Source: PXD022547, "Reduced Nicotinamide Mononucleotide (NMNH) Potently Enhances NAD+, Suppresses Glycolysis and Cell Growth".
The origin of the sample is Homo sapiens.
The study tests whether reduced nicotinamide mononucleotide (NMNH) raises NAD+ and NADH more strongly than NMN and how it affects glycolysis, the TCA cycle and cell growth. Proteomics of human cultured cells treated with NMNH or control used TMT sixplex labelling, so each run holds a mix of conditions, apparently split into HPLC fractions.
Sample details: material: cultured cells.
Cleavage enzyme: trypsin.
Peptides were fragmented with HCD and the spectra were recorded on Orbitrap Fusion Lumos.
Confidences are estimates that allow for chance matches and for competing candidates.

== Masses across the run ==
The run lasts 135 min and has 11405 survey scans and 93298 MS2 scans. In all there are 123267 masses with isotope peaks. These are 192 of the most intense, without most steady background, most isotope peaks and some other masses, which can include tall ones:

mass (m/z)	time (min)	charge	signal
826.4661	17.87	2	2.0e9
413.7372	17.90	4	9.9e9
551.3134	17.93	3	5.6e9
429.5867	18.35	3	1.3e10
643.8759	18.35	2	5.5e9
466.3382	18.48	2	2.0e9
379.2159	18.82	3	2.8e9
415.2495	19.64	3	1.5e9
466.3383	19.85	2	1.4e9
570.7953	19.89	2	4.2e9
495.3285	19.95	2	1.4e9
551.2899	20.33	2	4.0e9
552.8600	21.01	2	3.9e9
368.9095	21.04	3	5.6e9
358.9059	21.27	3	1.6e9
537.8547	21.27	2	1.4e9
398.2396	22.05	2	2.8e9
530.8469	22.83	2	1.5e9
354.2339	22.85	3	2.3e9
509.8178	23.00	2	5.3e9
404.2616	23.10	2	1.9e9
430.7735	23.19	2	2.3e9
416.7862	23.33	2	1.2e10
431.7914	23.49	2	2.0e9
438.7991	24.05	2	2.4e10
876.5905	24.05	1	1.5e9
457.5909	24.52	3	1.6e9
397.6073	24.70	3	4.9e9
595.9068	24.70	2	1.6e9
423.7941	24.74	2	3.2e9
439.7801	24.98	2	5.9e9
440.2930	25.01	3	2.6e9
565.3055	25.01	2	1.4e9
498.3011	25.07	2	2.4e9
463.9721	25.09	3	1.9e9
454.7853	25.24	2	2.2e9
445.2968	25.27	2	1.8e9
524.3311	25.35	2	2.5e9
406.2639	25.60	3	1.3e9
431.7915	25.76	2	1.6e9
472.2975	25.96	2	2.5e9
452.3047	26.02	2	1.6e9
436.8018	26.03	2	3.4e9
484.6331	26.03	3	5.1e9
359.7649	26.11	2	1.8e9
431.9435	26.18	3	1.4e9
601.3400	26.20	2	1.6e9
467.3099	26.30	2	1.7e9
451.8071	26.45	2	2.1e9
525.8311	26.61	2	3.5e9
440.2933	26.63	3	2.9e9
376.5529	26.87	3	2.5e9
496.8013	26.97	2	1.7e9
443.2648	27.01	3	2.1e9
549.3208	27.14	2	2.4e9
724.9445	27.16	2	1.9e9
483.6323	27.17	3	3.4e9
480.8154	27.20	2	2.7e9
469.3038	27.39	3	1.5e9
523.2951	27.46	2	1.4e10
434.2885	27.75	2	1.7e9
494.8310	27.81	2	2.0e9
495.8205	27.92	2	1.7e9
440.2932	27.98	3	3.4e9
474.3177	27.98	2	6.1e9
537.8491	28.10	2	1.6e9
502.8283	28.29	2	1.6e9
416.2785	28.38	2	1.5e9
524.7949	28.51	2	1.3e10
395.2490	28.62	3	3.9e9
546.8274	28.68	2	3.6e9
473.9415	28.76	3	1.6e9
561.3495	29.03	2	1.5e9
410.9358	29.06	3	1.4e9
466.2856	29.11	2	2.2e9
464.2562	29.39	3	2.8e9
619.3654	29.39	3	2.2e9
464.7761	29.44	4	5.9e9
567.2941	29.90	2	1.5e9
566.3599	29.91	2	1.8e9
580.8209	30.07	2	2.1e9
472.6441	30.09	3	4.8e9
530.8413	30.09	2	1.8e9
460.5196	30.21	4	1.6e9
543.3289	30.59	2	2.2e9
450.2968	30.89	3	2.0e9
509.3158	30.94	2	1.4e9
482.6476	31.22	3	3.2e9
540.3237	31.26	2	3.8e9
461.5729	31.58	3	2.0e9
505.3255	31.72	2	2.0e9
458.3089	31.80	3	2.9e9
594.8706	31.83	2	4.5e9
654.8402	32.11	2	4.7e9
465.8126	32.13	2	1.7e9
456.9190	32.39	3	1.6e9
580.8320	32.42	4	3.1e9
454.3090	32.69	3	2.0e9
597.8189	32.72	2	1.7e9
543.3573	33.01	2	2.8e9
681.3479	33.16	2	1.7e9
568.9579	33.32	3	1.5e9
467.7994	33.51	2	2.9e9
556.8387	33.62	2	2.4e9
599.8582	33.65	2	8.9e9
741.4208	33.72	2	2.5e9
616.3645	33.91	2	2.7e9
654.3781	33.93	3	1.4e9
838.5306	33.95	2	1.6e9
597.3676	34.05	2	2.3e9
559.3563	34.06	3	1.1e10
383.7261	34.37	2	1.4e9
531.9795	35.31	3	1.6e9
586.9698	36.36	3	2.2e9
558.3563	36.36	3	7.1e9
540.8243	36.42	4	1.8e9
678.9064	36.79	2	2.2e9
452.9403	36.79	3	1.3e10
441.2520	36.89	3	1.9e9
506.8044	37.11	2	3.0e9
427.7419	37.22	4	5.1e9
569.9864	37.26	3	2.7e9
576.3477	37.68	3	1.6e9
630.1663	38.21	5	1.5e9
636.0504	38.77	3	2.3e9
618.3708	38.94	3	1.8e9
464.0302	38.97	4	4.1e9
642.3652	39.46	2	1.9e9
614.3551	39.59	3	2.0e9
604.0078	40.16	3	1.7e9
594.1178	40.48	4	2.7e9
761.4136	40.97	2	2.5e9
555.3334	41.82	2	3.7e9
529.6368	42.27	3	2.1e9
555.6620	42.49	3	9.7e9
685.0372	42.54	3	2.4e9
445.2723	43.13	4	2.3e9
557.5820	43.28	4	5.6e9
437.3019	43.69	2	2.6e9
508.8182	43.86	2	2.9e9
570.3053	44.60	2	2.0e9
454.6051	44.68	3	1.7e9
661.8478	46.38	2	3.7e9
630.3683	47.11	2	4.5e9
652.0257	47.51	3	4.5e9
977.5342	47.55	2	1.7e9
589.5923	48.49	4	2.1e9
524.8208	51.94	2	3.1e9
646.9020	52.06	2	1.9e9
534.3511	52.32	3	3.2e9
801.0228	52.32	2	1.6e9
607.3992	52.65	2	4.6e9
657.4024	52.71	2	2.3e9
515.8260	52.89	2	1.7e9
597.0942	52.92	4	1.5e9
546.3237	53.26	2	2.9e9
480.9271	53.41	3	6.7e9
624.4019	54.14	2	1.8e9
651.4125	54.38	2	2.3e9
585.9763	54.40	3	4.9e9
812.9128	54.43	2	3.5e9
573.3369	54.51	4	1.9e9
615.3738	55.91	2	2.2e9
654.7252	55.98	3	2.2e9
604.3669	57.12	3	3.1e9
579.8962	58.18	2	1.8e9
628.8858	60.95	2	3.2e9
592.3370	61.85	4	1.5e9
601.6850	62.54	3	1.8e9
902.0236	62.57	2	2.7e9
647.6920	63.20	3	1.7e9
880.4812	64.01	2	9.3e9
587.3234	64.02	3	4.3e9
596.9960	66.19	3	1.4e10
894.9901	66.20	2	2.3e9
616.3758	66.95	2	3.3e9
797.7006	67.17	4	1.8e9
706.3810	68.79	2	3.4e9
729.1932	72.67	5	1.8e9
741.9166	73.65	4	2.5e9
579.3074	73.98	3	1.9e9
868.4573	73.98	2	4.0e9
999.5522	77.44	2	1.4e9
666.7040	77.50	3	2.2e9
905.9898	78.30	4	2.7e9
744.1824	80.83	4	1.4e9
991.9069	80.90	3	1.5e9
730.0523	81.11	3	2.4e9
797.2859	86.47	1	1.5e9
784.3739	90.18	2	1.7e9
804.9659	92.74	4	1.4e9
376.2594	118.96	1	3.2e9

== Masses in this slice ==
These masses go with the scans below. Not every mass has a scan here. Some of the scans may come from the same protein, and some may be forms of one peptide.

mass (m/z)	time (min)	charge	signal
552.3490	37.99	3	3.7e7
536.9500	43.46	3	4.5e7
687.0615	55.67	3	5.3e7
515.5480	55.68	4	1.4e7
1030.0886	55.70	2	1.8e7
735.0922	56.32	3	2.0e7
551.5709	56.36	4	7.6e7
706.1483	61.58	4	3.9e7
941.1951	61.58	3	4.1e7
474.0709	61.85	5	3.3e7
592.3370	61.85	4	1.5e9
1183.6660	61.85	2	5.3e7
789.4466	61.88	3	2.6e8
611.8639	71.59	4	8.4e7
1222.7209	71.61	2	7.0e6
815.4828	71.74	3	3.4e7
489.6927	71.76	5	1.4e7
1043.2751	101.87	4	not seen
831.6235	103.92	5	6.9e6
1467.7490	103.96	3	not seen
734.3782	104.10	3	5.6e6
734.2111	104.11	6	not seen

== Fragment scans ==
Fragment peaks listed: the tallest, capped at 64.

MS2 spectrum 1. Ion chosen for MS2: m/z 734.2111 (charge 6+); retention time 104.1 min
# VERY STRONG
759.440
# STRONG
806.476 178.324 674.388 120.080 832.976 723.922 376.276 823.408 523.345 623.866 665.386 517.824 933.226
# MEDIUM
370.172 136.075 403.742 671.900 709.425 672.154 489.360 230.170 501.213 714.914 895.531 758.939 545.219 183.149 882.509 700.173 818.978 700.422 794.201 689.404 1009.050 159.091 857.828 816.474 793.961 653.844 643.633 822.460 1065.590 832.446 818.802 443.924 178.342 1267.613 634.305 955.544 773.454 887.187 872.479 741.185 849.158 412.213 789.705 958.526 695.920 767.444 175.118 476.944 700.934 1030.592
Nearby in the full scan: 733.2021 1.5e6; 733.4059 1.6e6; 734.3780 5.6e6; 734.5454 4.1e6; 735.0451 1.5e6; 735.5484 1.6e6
Top candidate: [TMT6plex]-K[TMT6plex]IGYNPDTVAFVPISGWN[Deamidated]GDNM[Oxidation]LEPSANMPWFK[TMT6plex]
Confidence: leaning, 75%
Other possibilities: [TMT6plex]-K[TMT6plex]IGYNPDTVAFVPISGWNGDN[Deamidated]M[Oxidation]LEPSANMPWFK[TMT6plex] [doubtful, 15%]; none of these [doubtful, 10%]
Protein: Elongation factor 1-alpha 1 (EEF1A1, P68104) (or a close relative)
Interpreted peaks (best match): 120.080 is immonium F, 136.075 is immonium Y, 159.091 is immonium W, 230.170 is intact tag, 370.172 is int(PSAN), 376.276 is y1, 403.742 is y4++, 501.213 is int(PSANM), 517.824 is b5++, 523.345 is y2, 623.866 is b7++, 653.844 is y9++, 665.386 is b8-H2O++, 674.388 is b8++, 709.425 is y3, 714.914 is b9-H2O++, 723.922 is b9++, 759.440 is b10++, 806.476 is y4, 832.976 is b11++, 882.509 is b12++

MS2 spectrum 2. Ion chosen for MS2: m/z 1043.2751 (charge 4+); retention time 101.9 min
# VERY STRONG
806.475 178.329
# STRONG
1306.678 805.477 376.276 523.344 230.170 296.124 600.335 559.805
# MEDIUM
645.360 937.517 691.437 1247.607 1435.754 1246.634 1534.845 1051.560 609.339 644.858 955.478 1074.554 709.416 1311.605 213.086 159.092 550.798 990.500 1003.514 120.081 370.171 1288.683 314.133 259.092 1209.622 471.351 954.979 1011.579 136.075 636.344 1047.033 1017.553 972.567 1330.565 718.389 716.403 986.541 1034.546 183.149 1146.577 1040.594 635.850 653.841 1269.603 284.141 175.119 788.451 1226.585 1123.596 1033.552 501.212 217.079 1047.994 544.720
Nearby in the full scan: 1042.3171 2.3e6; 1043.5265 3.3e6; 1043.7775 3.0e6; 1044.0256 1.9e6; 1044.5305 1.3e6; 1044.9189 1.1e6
Top candidate: K[TMT6plex]IGYNPDTVAFVPISGWNGDNM[Oxidation]LEPSANMPWFK[TMT6plex]
Confidence: fairly confident, 90%
Other possibilities: [TMT6plex]-KIGYNPDTVAFVPISGWNGDNM[Oxidation]LEPSANMPWFK[TMT6plex] [doubtful, 5%]
The fragments leave the site open.
Protein: Elongation factor 1-alpha 1 (EEF1A1, P68104) (or a close relative)
Interpreted peaks (best match): 120.081 is immonium F, 136.075 is immonium Y, 159.092 is immonium W, 213.086 is int(PD), 230.170 is intact tag, 284.141 is int(PW), 296.124 is int(PDT-H2O), 314.133 is int(PDT), 370.171 is int(PSAN), 376.276 is y1, 471.351 is b2, 501.212 is int(PSANM), 523.344 is y2, 550.798 is b8-H2O++, 559.805 is b8++, 600.335 is b9-H2O++, 609.339 is b9++, 635.850 is b10-H2O++, 636.344 is b10-NH3++, 644.858 is b10++, 645.360 is b10++ 13C, 653.841 is y9++, 691.437 is b4, 709.416 is y3, 718.389 is b11++, 788.451 is b5-NH3, 805.477 is b5, 806.475 is y4, 937.517 is y5, 1017.553 is b7, 1051.560 is y6, 1123.596 is b19++, 1209.622 is y8, 1306.678 is y9, 1534.845 is b12

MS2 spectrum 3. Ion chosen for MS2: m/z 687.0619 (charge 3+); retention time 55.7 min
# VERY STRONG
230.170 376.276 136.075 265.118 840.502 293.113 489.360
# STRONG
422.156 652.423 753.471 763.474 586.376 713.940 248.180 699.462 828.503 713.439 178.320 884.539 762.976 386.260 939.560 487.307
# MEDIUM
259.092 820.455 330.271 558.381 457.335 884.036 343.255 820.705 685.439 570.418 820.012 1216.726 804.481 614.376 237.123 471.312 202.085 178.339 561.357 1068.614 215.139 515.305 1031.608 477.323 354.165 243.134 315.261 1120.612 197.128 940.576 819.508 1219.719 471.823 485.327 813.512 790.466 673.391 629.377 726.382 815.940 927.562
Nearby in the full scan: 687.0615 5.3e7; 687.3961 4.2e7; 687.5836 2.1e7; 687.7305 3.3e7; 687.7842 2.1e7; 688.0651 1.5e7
Top candidate: YEEIVK[TMT6plex]EVSTYIK[TMT6plex]
Confidence: confident, 99%
Protein: Elongation factor 1-alpha 1 (EEF1A1, P68104) (or a close relative)
Interpreted peaks: 136.075 is immonium Y, 215.139 is int(EI-CO), 230.170 is intact tag, 243.134 is int(EI), 259.092 is int(EE), 265.118 is a2, 293.113 is b2, 376.276 is y1, 422.156 is b3, 457.335 is int(VK[TMT6plex]), 487.307 is int(K[TMT6plex]E), 489.360 is y2, 570.418 is int(IVK[TMT6plex]), 586.376 is int(VK[TMT6plex]E), 652.423 is y3, 699.462 is int(EIVK[TMT6plex]), 713.439 is y8++, 713.940 is y8++ 13C, 753.471 is y4, 762.976 is y9++, 763.474 is y9++ 13C, 819.508 is y10++, 820.012 is y10++ 13C, 840.502 is y5, 884.036 is y11++, 884.539 is y11++ 13C, 1068.614 is y7, 1120.612 is b7

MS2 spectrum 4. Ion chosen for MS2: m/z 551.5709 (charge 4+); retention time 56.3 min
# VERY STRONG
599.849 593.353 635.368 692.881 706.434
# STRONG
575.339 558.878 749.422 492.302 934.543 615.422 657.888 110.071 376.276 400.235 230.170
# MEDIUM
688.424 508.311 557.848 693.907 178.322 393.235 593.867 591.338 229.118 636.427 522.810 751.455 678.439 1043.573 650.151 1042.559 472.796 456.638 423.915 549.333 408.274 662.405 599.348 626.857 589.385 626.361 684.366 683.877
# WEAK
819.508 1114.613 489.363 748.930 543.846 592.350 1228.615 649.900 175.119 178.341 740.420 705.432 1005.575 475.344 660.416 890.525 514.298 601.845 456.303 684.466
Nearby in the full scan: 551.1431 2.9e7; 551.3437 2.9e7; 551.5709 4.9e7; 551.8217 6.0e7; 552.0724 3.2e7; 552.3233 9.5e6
Top candidate: [TMT6plex]-YVTIIDAPGHRDFIK[TMT6plex]
Confidence: confident, 99%
Protein: Elongation factor 1-alpha 1 (EEF1A1, P68104) (or a close relative)
Interpreted peaks: 110.071 is immonium H, 229.118 is int(ID), 230.170 is intact tag, 376.276 is y1, 393.235 is b1, 400.235 is y8+++, 423.915 is y9+++, 489.363 is y2, 492.302 is b2, 514.298 is y6-NH3++, 522.810 is y6++, 575.339 is b3-H2O, 591.338 is y8-NH3++, 593.353 is b3, 599.849 is y8++, 626.361 is y9-H2O++, 626.857 is y9-NH3++, 635.368 is y9++, 636.427 is y3, 678.439 is a4, 683.877 is y10-H2O++, 684.366 is y10-NH3++, 688.424 is b4-H2O, 692.881 is y10++, 706.434 is b4, 740.420 is y11-H2O++, 749.422 is y11++, 751.455 is y4, 890.525 is y5-NH3, 934.543 is b6, 1005.575 is b7

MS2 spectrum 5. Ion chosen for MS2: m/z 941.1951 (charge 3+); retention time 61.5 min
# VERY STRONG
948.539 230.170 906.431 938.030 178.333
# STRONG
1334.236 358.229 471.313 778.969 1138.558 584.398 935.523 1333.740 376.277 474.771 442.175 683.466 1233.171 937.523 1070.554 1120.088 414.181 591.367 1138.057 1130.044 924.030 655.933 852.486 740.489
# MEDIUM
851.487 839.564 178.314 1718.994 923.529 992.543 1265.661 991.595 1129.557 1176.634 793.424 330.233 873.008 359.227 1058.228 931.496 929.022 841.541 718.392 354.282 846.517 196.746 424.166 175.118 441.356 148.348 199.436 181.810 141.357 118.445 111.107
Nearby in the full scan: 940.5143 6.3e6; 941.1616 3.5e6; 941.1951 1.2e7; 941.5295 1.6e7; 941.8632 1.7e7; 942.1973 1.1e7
Top candidate: [TMT6plex]-QLIVGVNK[TMT6plex]MDSTEPPYSQK[TMT6plex]
Confidence: confident, 99%
Protein: Elongation factor 1-alpha 1 (EEF1A1, P68104) (or a close relative)
Interpreted peaks: 230.170 is intact tag, 330.233 is a1, 358.229 is b1, 376.277 is y1, 471.313 is b2, 474.771 is y6++, 584.398 is b3, 591.367 is y3, 655.933 is b8++, 683.466 is b4, 740.489 is b5, 778.969 is b10++, 839.564 is b6, 851.487 is y5, 852.486 is y5 13C, 873.008 is b12++, 929.022 is b13-NH3++, 935.523 is p-NH3+++, 937.523 is b13++, 948.539 is y6, 1265.661 is y9

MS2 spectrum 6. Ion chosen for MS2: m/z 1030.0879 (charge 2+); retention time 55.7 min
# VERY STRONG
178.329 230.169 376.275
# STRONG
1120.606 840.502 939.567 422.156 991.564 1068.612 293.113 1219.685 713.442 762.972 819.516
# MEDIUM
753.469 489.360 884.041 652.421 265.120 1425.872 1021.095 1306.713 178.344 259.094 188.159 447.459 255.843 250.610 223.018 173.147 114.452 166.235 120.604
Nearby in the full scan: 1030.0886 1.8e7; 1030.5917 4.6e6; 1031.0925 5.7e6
Same neutral mass as scan 3, at another charge and at about the same time. Recurring here: that scan's y3, y4, y5, y7, y8++, y9++, y10++ and y11++.
Top candidate: YEEIVK[TMT6plex]EVSTYIK[TMT6plex]
Confidence: confident, 99%
Protein: Elongation factor 1-alpha 1 (EEF1A1, P68104) (or a close relative)
Interpreted peaks: 230.169 is intact tag, 259.094 is int(EE), 265.120 is a2, 293.113 is b2, 376.275 is y1, 422.156 is b3, 489.360 is y2, 652.421 is y3, 713.442 is y8++, 753.469 is y4, 762.972 is y9++, 819.516 is y10++, 840.502 is y5, 884.041 is y11++, 939.567 is y6, 991.564 is b6, 1021.095 is p-H2O++, 1068.612 is y7, 1120.606 is b7, 1219.685 is b8, 1306.713 is b9, 1425.872 is y8

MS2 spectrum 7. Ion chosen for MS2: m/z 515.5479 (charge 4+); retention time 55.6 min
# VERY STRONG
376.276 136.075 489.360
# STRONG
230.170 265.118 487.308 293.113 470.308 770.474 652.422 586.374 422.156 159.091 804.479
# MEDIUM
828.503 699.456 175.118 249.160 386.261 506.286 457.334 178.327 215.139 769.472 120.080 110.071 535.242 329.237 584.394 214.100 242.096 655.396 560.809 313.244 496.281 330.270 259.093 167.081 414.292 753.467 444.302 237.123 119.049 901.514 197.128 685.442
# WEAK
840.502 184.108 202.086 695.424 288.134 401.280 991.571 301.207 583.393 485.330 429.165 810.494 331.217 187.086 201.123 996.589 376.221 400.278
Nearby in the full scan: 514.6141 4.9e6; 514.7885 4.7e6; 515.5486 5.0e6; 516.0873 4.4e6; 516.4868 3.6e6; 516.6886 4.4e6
Same neutral mass as scan 6, at another charge and at about the same time. Recurring here: that scan's b2, b3, b6, y1, y2, y3, y4 and y5.
Top candidate: YEEIVK[TMT6plex]EVSTYIK[TMT6plex]
Confidence: confident, 99%
Protein: Elongation factor 1-alpha 1 (EEF1A1, P68104) (or a close relative)
Interpreted peaks: 136.075 is immonium Y, 230.170 is intact tag, 259.093 is int(EE), 265.118 is a2, 293.113 is b2, 376.276 is y1, 422.156 is b3, 457.334 is int(VK[TMT6plex]), 487.308 is int(K[TMT6plex]E), 489.360 is y2, 535.242 is b4, 560.809 is b7++, 586.374 is int(VK[TMT6plex]E), 652.422 is y3, 685.442 is int(VK[TMT6plex]EV), 699.456 is int(EIVK[TMT6plex]), 753.467 is y4, 840.502 is y5, 991.571 is b6

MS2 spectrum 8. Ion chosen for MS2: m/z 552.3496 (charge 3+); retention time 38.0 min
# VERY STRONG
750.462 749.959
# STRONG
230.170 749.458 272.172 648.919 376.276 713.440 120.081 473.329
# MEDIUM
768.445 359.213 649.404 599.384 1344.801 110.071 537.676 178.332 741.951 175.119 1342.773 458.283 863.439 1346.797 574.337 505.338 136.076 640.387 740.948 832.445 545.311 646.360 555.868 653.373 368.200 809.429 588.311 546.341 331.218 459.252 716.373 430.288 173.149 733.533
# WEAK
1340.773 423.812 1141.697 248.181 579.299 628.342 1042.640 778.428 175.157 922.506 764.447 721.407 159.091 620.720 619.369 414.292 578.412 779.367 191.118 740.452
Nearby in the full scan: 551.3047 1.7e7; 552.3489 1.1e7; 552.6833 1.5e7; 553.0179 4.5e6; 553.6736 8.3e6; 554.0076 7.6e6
Top candidate: [TMT6plex]-EVSTYIK[TMT6plex]K[TMT6plex]
Confidence: confident, 99%
Protein: Elongation factor 1-alpha 1 (EEF1A1, P68104) (or a close relative)
Interpreted peaks: 136.076 is immonium Y, 230.170 is intact tag, 331.218 is a1, 359.213 is b1, 376.276 is y1, 423.812 is y3++, 430.288 is a2, 458.283 is b2, 545.311 is b3, 546.341 is p-H2O+++, 555.868 is y5++, 599.384 is y6++, 640.387 is b7++, 646.360 is b4, 648.919 is y7++, 733.533 is y2, 809.429 is b5, 922.506 is b6

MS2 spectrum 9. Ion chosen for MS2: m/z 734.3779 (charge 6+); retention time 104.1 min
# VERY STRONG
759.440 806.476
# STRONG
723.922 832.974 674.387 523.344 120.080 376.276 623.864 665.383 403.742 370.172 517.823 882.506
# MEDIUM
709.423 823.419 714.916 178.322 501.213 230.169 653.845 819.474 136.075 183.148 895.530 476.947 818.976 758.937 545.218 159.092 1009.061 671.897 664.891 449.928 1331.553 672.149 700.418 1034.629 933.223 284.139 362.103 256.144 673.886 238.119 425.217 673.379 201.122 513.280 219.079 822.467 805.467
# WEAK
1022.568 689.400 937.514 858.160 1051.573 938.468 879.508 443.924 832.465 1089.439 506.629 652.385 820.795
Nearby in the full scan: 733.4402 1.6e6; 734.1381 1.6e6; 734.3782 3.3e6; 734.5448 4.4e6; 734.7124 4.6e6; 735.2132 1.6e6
Top candidate: [TMT6plex]-K[TMT6plex]IGYNPDTVAFVPISGWN[Deamidated]GDNM[Oxidation]LEPSANMPWFK[TMT6plex] as its M+1 isotope
Confidence: leaning, 75%
Other possibilities: [TMT6plex]-K[TMT6plex]IGYNPDTVAFVPISGWNGDN[Deamidated]M[Oxidation]LEPSANMPWFK[TMT6plex] as its M+1 isotope [doubtful, 15%]
Protein: Elongation factor 1-alpha 1 (EEF1A1, P68104) (or a close relative)
Interpreted peaks (best match): 120.080 is immonium F, 136.075 is immonium Y, 159.092 is immonium W, 201.122 is int(TV), 230.169 is intact tag, 256.144 is int(PW-CO), 284.139 is int(PW), 370.172 is int(PSAN), 376.276 is y1, 403.742 is y4++, 501.213 is int(PSANM), 517.823 is b5++, 523.344 is y2, 623.864 is b7++, 653.845 is y9++, 665.383 is b8-H2O++, 674.387 is b8++, 709.423 is y3, 714.916 is b9-H2O++, 723.922 is b9++, 759.440 is b10++, 806.476 is y4, 832.974 is b11++, 882.506 is b12++, 937.514 is y5

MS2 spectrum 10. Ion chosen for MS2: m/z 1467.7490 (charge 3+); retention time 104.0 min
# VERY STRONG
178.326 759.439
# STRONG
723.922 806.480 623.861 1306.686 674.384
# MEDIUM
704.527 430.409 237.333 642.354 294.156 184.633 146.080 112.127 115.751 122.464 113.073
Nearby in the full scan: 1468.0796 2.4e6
Top candidate: [TMT6plex]-K[TMT6plex]IGYNPDTVAFVPISGWN[Deamidated]GDNM[Oxidation]LEPSANMPWFK[TMT6plex] as its M+1 isotope
Confidence: tentative, 50%
Other possibilities: [TMT6plex]-K[TMT6plex]IGYNPDTVAFVPISGWNGDN[Deamidated]M[Oxidation]LEPSANMPWFK[TMT6plex] as its M+1 isotope [doubtful, 10%]; none of these [tentative, 40%]
Protein: Elongation factor 1-alpha 1 (EEF1A1, P68104) (or a close relative), if the peptide is right
Interpreted peaks (best match): 623.861 is b7++, 674.384 is b8++, 723.922 is b9++, 759.439 is b10++, 806.480 is y4, 1306.686 is y9

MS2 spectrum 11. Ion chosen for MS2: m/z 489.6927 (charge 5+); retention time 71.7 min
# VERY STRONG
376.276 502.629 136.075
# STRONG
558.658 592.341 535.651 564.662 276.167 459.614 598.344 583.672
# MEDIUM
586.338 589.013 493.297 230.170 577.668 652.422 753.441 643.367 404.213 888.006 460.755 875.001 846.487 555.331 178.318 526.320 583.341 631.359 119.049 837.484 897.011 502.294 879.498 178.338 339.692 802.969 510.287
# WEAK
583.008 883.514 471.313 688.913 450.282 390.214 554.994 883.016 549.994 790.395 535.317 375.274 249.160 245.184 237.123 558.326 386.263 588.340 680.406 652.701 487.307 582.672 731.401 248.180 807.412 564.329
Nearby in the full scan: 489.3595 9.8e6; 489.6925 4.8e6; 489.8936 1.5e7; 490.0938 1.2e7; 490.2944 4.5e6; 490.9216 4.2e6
Against scan 3, the neutral mass is about 385.26 Da heavier. Recurring here: that scan's y1 and y3. Shifted by that mass: scan 3's b3 to 807.412 (b4 here).
Top candidate: [TMT6plex]-RYEEIVK[TMT6plex]EVSTYIK[TMT6plex]
Confidence: confident, 99%
Protein: Elongation factor 1-alpha 1 (EEF1A1, P68104) (or a close relative)
Interpreted peaks: 136.075 is immonium Y, 230.170 is intact tag, 245.184 is y2++, 339.692 is b3++, 376.276 is y1, 404.213 is b4++, 459.614 is b7+++, 460.755 is b5++, 487.307 is int(K[TMT6plex]E), 502.629 is b8+++, 510.287 is b6++, 535.651 is b9+++, 564.662 is b10+++, 598.344 is b11+++, 652.422 is y3, 652.701 is b12+++, 680.406 is b7-NH3++, 688.913 is b7++, 753.441 is b8++, 790.395 is b4-NH3, 802.969 is b9++, 807.412 is b4, 837.484 is b10-H2O++, 846.487 is b10++, 888.006 is b11-H2O++, 897.011 is b11++

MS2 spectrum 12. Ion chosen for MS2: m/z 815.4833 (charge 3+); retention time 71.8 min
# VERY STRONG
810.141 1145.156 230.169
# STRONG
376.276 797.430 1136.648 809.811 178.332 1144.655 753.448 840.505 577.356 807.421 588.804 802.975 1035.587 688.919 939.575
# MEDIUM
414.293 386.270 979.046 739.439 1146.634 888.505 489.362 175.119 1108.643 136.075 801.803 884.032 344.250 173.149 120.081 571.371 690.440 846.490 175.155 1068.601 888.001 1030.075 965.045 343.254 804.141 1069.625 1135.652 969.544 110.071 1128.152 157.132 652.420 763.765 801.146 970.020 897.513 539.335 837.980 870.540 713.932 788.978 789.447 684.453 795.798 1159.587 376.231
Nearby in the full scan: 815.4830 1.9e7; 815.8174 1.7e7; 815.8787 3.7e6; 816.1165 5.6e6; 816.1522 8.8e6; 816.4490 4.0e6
Same neutral mass as scan 11, in a different charge state and at about the same time. Recurring here: scan 11's b4, b7++, b8++, b9++, b10++, y1 and y3.
Top candidate: [TMT6plex]-RYEEIVK[TMT6plex]EVSTYIK[TMT6plex]
Confidence: confident, 99%
Protein: Elongation factor 1-alpha 1 (EEF1A1, P68104) (or a close relative)
Interpreted peaks: 136.075 is immonium Y, 230.169 is intact tag, 376.276 is y1, 386.270 is b1, 489.362 is y2, 652.420 is y3, 688.919 is b7++, 753.448 is b8++, 802.975 is b9++, 807.421 is b4, 809.811 is p-NH3+++, 810.141 is p-NH3+++ 13C, 837.980 is b10-NH3++, 840.505 is y5, 846.490 is b10++, 884.032 is y11++, 888.001 is b11-H2O++, 888.505 is b11-NH3++, 939.575 is y6, 969.544 is b12-H2O++, 970.020 is b12-NH3++, 1030.075 is y13++, 1068.601 is y7

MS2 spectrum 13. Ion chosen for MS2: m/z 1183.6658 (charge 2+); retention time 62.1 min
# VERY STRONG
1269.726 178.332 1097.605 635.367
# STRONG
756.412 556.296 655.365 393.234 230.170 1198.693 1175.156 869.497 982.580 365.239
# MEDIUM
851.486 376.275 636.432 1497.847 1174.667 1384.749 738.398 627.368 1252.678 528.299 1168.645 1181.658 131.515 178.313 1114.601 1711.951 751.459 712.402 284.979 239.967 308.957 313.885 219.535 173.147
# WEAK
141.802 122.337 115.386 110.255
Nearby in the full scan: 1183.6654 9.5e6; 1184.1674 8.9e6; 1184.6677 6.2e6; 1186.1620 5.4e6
Relative to scan 4, this peptide measures about 163.06 Da heavier. Recurring here: scan 4's b1, y1, y3, y4 and y9++. Moved by the same mass: scan 4's b2 to 655.365 (b3 here), b3 to 756.412 (b4 here), b4 to 869.497 (b5 here), b6 to 1097.605 (b7 here), b7 to 1168.645 (b8 here).
Top candidate: [TMT6plex]-YYVTIIDAPGHRDFIK[TMT6plex]
Confidence: confident, 99%
Protein: Elongation factor 1-alpha 1 (EEF1A1, P68104) (or a close relative)
Interpreted peaks: 230.170 is intact tag, 365.239 is a1, 376.275 is y1, 393.234 is b1, 528.299 is a2, 556.296 is b2, 627.368 is a3, 635.367 is y9++, 636.432 is y3, 655.365 is b3, 738.398 is b4-H2O, 751.459 is y4, 756.412 is b4, 851.486 is b5-H2O, 869.497 is b5, 982.580 is b6, 1097.605 is b7, 1168.645 is b8, 1174.667 is p-H2O++, 1175.156 is p-NH3++, 1181.658 is y8-NH3, 1198.693 is y8, 1269.726 is y9, 1384.749 is y10, 1497.847 is y11

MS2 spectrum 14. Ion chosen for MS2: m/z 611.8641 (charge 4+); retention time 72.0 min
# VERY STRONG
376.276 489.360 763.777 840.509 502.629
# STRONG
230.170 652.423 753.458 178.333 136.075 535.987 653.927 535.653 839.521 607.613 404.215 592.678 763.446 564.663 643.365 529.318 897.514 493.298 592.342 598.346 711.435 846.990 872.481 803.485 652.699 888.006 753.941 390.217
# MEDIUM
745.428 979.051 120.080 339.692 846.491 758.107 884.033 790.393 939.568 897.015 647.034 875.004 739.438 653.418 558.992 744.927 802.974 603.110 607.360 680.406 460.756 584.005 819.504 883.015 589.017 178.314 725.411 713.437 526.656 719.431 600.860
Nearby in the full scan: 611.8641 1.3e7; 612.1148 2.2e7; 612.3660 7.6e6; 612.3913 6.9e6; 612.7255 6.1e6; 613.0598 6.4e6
Same neutral mass as scan 11, at another charge and at about the same time. Shared peaks include scan 11's b9+++, b10++, b10+++, b11++, b11+++, b12+++, y1 and y3.
Top candidate: [TMT6plex]-RYEEIVK[TMT6plex]EVSTYIK[TMT6plex]
Confidence: confident, 99%
Protein: Elongation factor 1-alpha 1 (EEF1A1, P68104) (or a close relative)
Interpreted peaks: 136.075 is immonium Y, 230.170 is intact tag, 339.692 is b3++, 376.276 is y1, 404.215 is b4++, 460.756 is b5++, 489.360 is y2, 502.629 is b8+++, 535.653 is b9+++, 535.987 is b9+++ 13C, 564.663 is b10+++, 598.346 is b11+++, 607.360 is p-H2O++++, 607.613 is p-NH3++++, 652.423 is y3, 652.699 is b12+++, 680.406 is b7-NH3++, 713.437 is y8++, 744.927 is b8-NH3++, 745.428 is b8-NH3++ 13C, 790.393 is b4-NH3, 802.974 is b9++, 840.509 is y5, 846.491 is b10++, 846.990 is b10++ 13C, 884.033 is y11++, 888.006 is b11-H2O++, 897.015 is b11++, 897.514 is b11++ 13C, 939.568 is y6

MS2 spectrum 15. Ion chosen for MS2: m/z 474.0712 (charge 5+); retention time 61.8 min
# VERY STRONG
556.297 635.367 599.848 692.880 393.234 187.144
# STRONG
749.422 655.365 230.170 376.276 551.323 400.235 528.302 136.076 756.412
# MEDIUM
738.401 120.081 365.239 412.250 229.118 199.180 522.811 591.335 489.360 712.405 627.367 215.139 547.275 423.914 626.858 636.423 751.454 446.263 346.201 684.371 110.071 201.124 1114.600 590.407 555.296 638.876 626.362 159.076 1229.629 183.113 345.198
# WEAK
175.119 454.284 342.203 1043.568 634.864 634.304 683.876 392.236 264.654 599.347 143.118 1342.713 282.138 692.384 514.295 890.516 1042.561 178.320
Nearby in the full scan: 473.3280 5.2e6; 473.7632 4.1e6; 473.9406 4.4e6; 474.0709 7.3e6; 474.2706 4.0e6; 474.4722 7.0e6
The same neutral mass as scan 13, in a different charge state and at about the same time. The peaks in common include scan 13's b1, b2, b3, b4, y1, y3, y4 and y9++.
Top candidate: [TMT6plex]-YYVTIIDAPGHRDFIK[TMT6plex]
Confidence: confident, 99%
Protein: Elongation factor 1-alpha 1 (EEF1A1, P68104) (or a close relative)
Interpreted peaks: 110.071 is immonium H, 120.081 is immonium F, 136.076 is immonium Y, 183.113 is int(VT-H2O), 187.144 is int(TI-CO), 201.124 is int(VT), 215.139 is int(TI), 229.118 is int(ID), 230.170 is intact tag, 342.203 is int(IID), 365.239 is a1, 376.276 is y1, 393.234 is b1, 400.235 is y8+++, 423.914 is y9+++, 454.284 is y5++, 489.360 is y2, 514.295 is y6-NH3++, 522.811 is y6++, 528.302 is a2, 551.323 is y7++, 556.297 is b2, 591.335 is y8-NH3++, 599.848 is y8++, 626.362 is y9-H2O++, 626.858 is y9-NH3++, 627.367 is a3, 635.367 is y9++, 636.423 is y3, 655.365 is b3, 683.876 is y10-H2O++, 684.371 is y10-NH3++, 692.880 is y10++, 738.401 is b4-H2O, 749.422 is y11++, 751.454 is y4, 756.412 is b4

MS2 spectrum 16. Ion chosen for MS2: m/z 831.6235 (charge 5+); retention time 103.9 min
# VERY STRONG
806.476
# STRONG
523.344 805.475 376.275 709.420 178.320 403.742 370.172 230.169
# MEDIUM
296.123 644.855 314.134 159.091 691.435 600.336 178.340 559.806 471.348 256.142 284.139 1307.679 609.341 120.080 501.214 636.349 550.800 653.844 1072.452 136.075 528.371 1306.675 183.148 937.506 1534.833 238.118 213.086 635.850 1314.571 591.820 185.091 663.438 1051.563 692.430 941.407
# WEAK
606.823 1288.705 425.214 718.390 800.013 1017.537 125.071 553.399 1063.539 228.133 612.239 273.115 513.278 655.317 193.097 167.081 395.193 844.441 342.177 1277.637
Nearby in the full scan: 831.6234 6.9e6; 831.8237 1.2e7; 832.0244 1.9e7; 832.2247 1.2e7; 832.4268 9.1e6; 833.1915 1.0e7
Relative to scan 2, the neutral mass is about 15.99 Da lighter. The peaks in common include that scan's y1, y2, y3, y4, y5, y6, y9 and y9++.
Top candidate: K[TMT6plex]IGYNPDTVAFVPISGWNGDNMLEPSANMPWFK[TMT6plex]
Confidence: leaning, 65%
Other possibilities: [TMT6plex]-KIGYNPDTVAFVPISGWNGDNMLEPSANMPWFK[TMT6plex] [doubtful, 35%]
The fragments leave the site open.
Protein: Elongation factor 1-alpha 1 (EEF1A1, P68104) (or a close relative)
Interpreted peaks (best match): 120.080 is immonium F, 136.075 is immonium Y, 159.091 is immonium W, 167.081 is int(PS-H2O), 185.091 is int(PS), 213.086 is int(PD), 230.169 is intact tag, 256.142 is int(PW-CO), 284.139 is int(PW), 296.123 is int(PDT-H2O), 314.134 is int(PDT), 370.172 is int(PSAN), 376.275 is y1, 403.742 is y4++, 471.348 is b2, 501.214 is int(PSANM), 523.344 is y2, 528.371 is b3, 550.800 is b8-H2O++, 559.806 is b8++, 600.336 is b9-H2O++, 609.341 is b9++, 635.850 is b10-H2O++, 636.349 is b10-NH3++, 644.855 is b10++, 653.844 is y9++, 655.317 is int(PISGWN), 663.438 is a4, 691.435 is b4, 709.420 is y3, 718.390 is b11++, 805.475 is b5, 806.476 is y4, 937.506 is y5, 1051.563 is y6, 1288.705 is b10, 1306.675 is y9, 1307.679 is y9 13C, 1534.833 is b12

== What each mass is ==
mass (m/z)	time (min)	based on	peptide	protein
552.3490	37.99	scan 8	[TMT6plex]-EVSTYIK[TMT6plex]K[TMT6plex]	EEF1A1 (or a close relative)
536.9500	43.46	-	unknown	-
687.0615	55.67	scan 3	YEEIVK[TMT6plex]EVSTYIK[TMT6plex]	EEF1A1 (or a close relative)
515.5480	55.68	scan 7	YEEIVK[TMT6plex]EVSTYIK[TMT6plex]	EEF1A1 (or a close relative)
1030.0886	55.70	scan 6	YEEIVK[TMT6plex]EVSTYIK[TMT6plex]	EEF1A1 (or a close relative)
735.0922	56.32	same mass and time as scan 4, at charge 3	[TMT6plex]-YVTIIDAPGHRDFIK[TMT6plex]	EEF1A1 (or a close relative)
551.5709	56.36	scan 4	[TMT6plex]-YVTIIDAPGHRDFIK[TMT6plex]	EEF1A1 (or a close relative)
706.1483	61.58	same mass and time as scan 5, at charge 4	[TMT6plex]-QLIVGVNK[TMT6plex]MDSTEPPYSQK[TMT6plex]	EEF1A1 (or a close relative)
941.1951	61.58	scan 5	[TMT6plex]-QLIVGVNK[TMT6plex]MDSTEPPYSQK[TMT6plex]	EEF1A1 (or a close relative)
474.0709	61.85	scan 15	[TMT6plex]-YYVTIIDAPGHRDFIK[TMT6plex]	EEF1A1 (or a close relative)
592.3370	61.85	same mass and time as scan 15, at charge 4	[TMT6plex]-YYVTIIDAPGHRDFIK[TMT6plex]	EEF1A1 (or a close relative)
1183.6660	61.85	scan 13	[TMT6plex]-YYVTIIDAPGHRDFIK[TMT6plex]	EEF1A1 (or a close relative)
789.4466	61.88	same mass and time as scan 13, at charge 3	[TMT6plex]-YYVTIIDAPGHRDFIK[TMT6plex]	EEF1A1 (or a close relative)
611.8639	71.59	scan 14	[TMT6plex]-RYEEIVK[TMT6plex]EVSTYIK[TMT6plex]	EEF1A1 (or a close relative)
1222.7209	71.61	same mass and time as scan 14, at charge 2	[TMT6plex]-RYEEIVK[TMT6plex]EVSTYIK[TMT6plex]	EEF1A1 (or a close relative)
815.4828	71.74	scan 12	[TMT6plex]-RYEEIVK[TMT6plex]EVSTYIK[TMT6plex]	EEF1A1 (or a close relative)
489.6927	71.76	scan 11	[TMT6plex]-RYEEIVK[TMT6plex]EVSTYIK[TMT6plex]	EEF1A1 (or a close relative)
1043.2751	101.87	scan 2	K[TMT6plex]IGYNPDTVAFVPISGWNGDNM[Oxidation]LEPSANMPWFK[TMT6plex] (site uncertain)	EEF1A1 (or a close relative)
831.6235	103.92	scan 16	K[TMT6plex]IGYNPDTVAFVPISGWNGDNMLEPSANMPWFK[TMT6plex] (site uncertain)	EEF1A1 (or a close relative)
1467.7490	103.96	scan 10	[TMT6plex]-K[TMT6plex]IGYNPDTVAFVPISGWN[Deamidated]GDNM[Oxidation]LEPSANMPWFK[TMT6plex] as its M+1 isotope (only a guess)	EEF1A1 (or a close relative), if the peptide is right
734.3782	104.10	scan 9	[TMT6plex]-K[TMT6plex]IGYNPDTVAFVPISGWN[Deamidated]GDNM[Oxidation]LEPSANMPWFK[TMT6plex] as its M+1 isotope (uncertain)	EEF1A1 (or a close relative)
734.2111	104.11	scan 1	[TMT6plex]-K[TMT6plex]IGYNPDTVAFVPISGWN[Deamidated]GDNM[Oxidation]LEPSANMPWFK[TMT6plex] (uncertain)	EEF1A1 (or a close relative)

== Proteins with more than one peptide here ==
- Scans 1, 2, 3, 4, 5, 6, 7, 8, 9, 11, 12, 13, 14, 15 and 16: 7 peptides of Elongation factor 1-alpha 1 (EEF1A1, P68104). These scans cover residues 85-100 and 147-212 of its 462 residues. Each could also come from a close relative. Scan 10 may belong here too.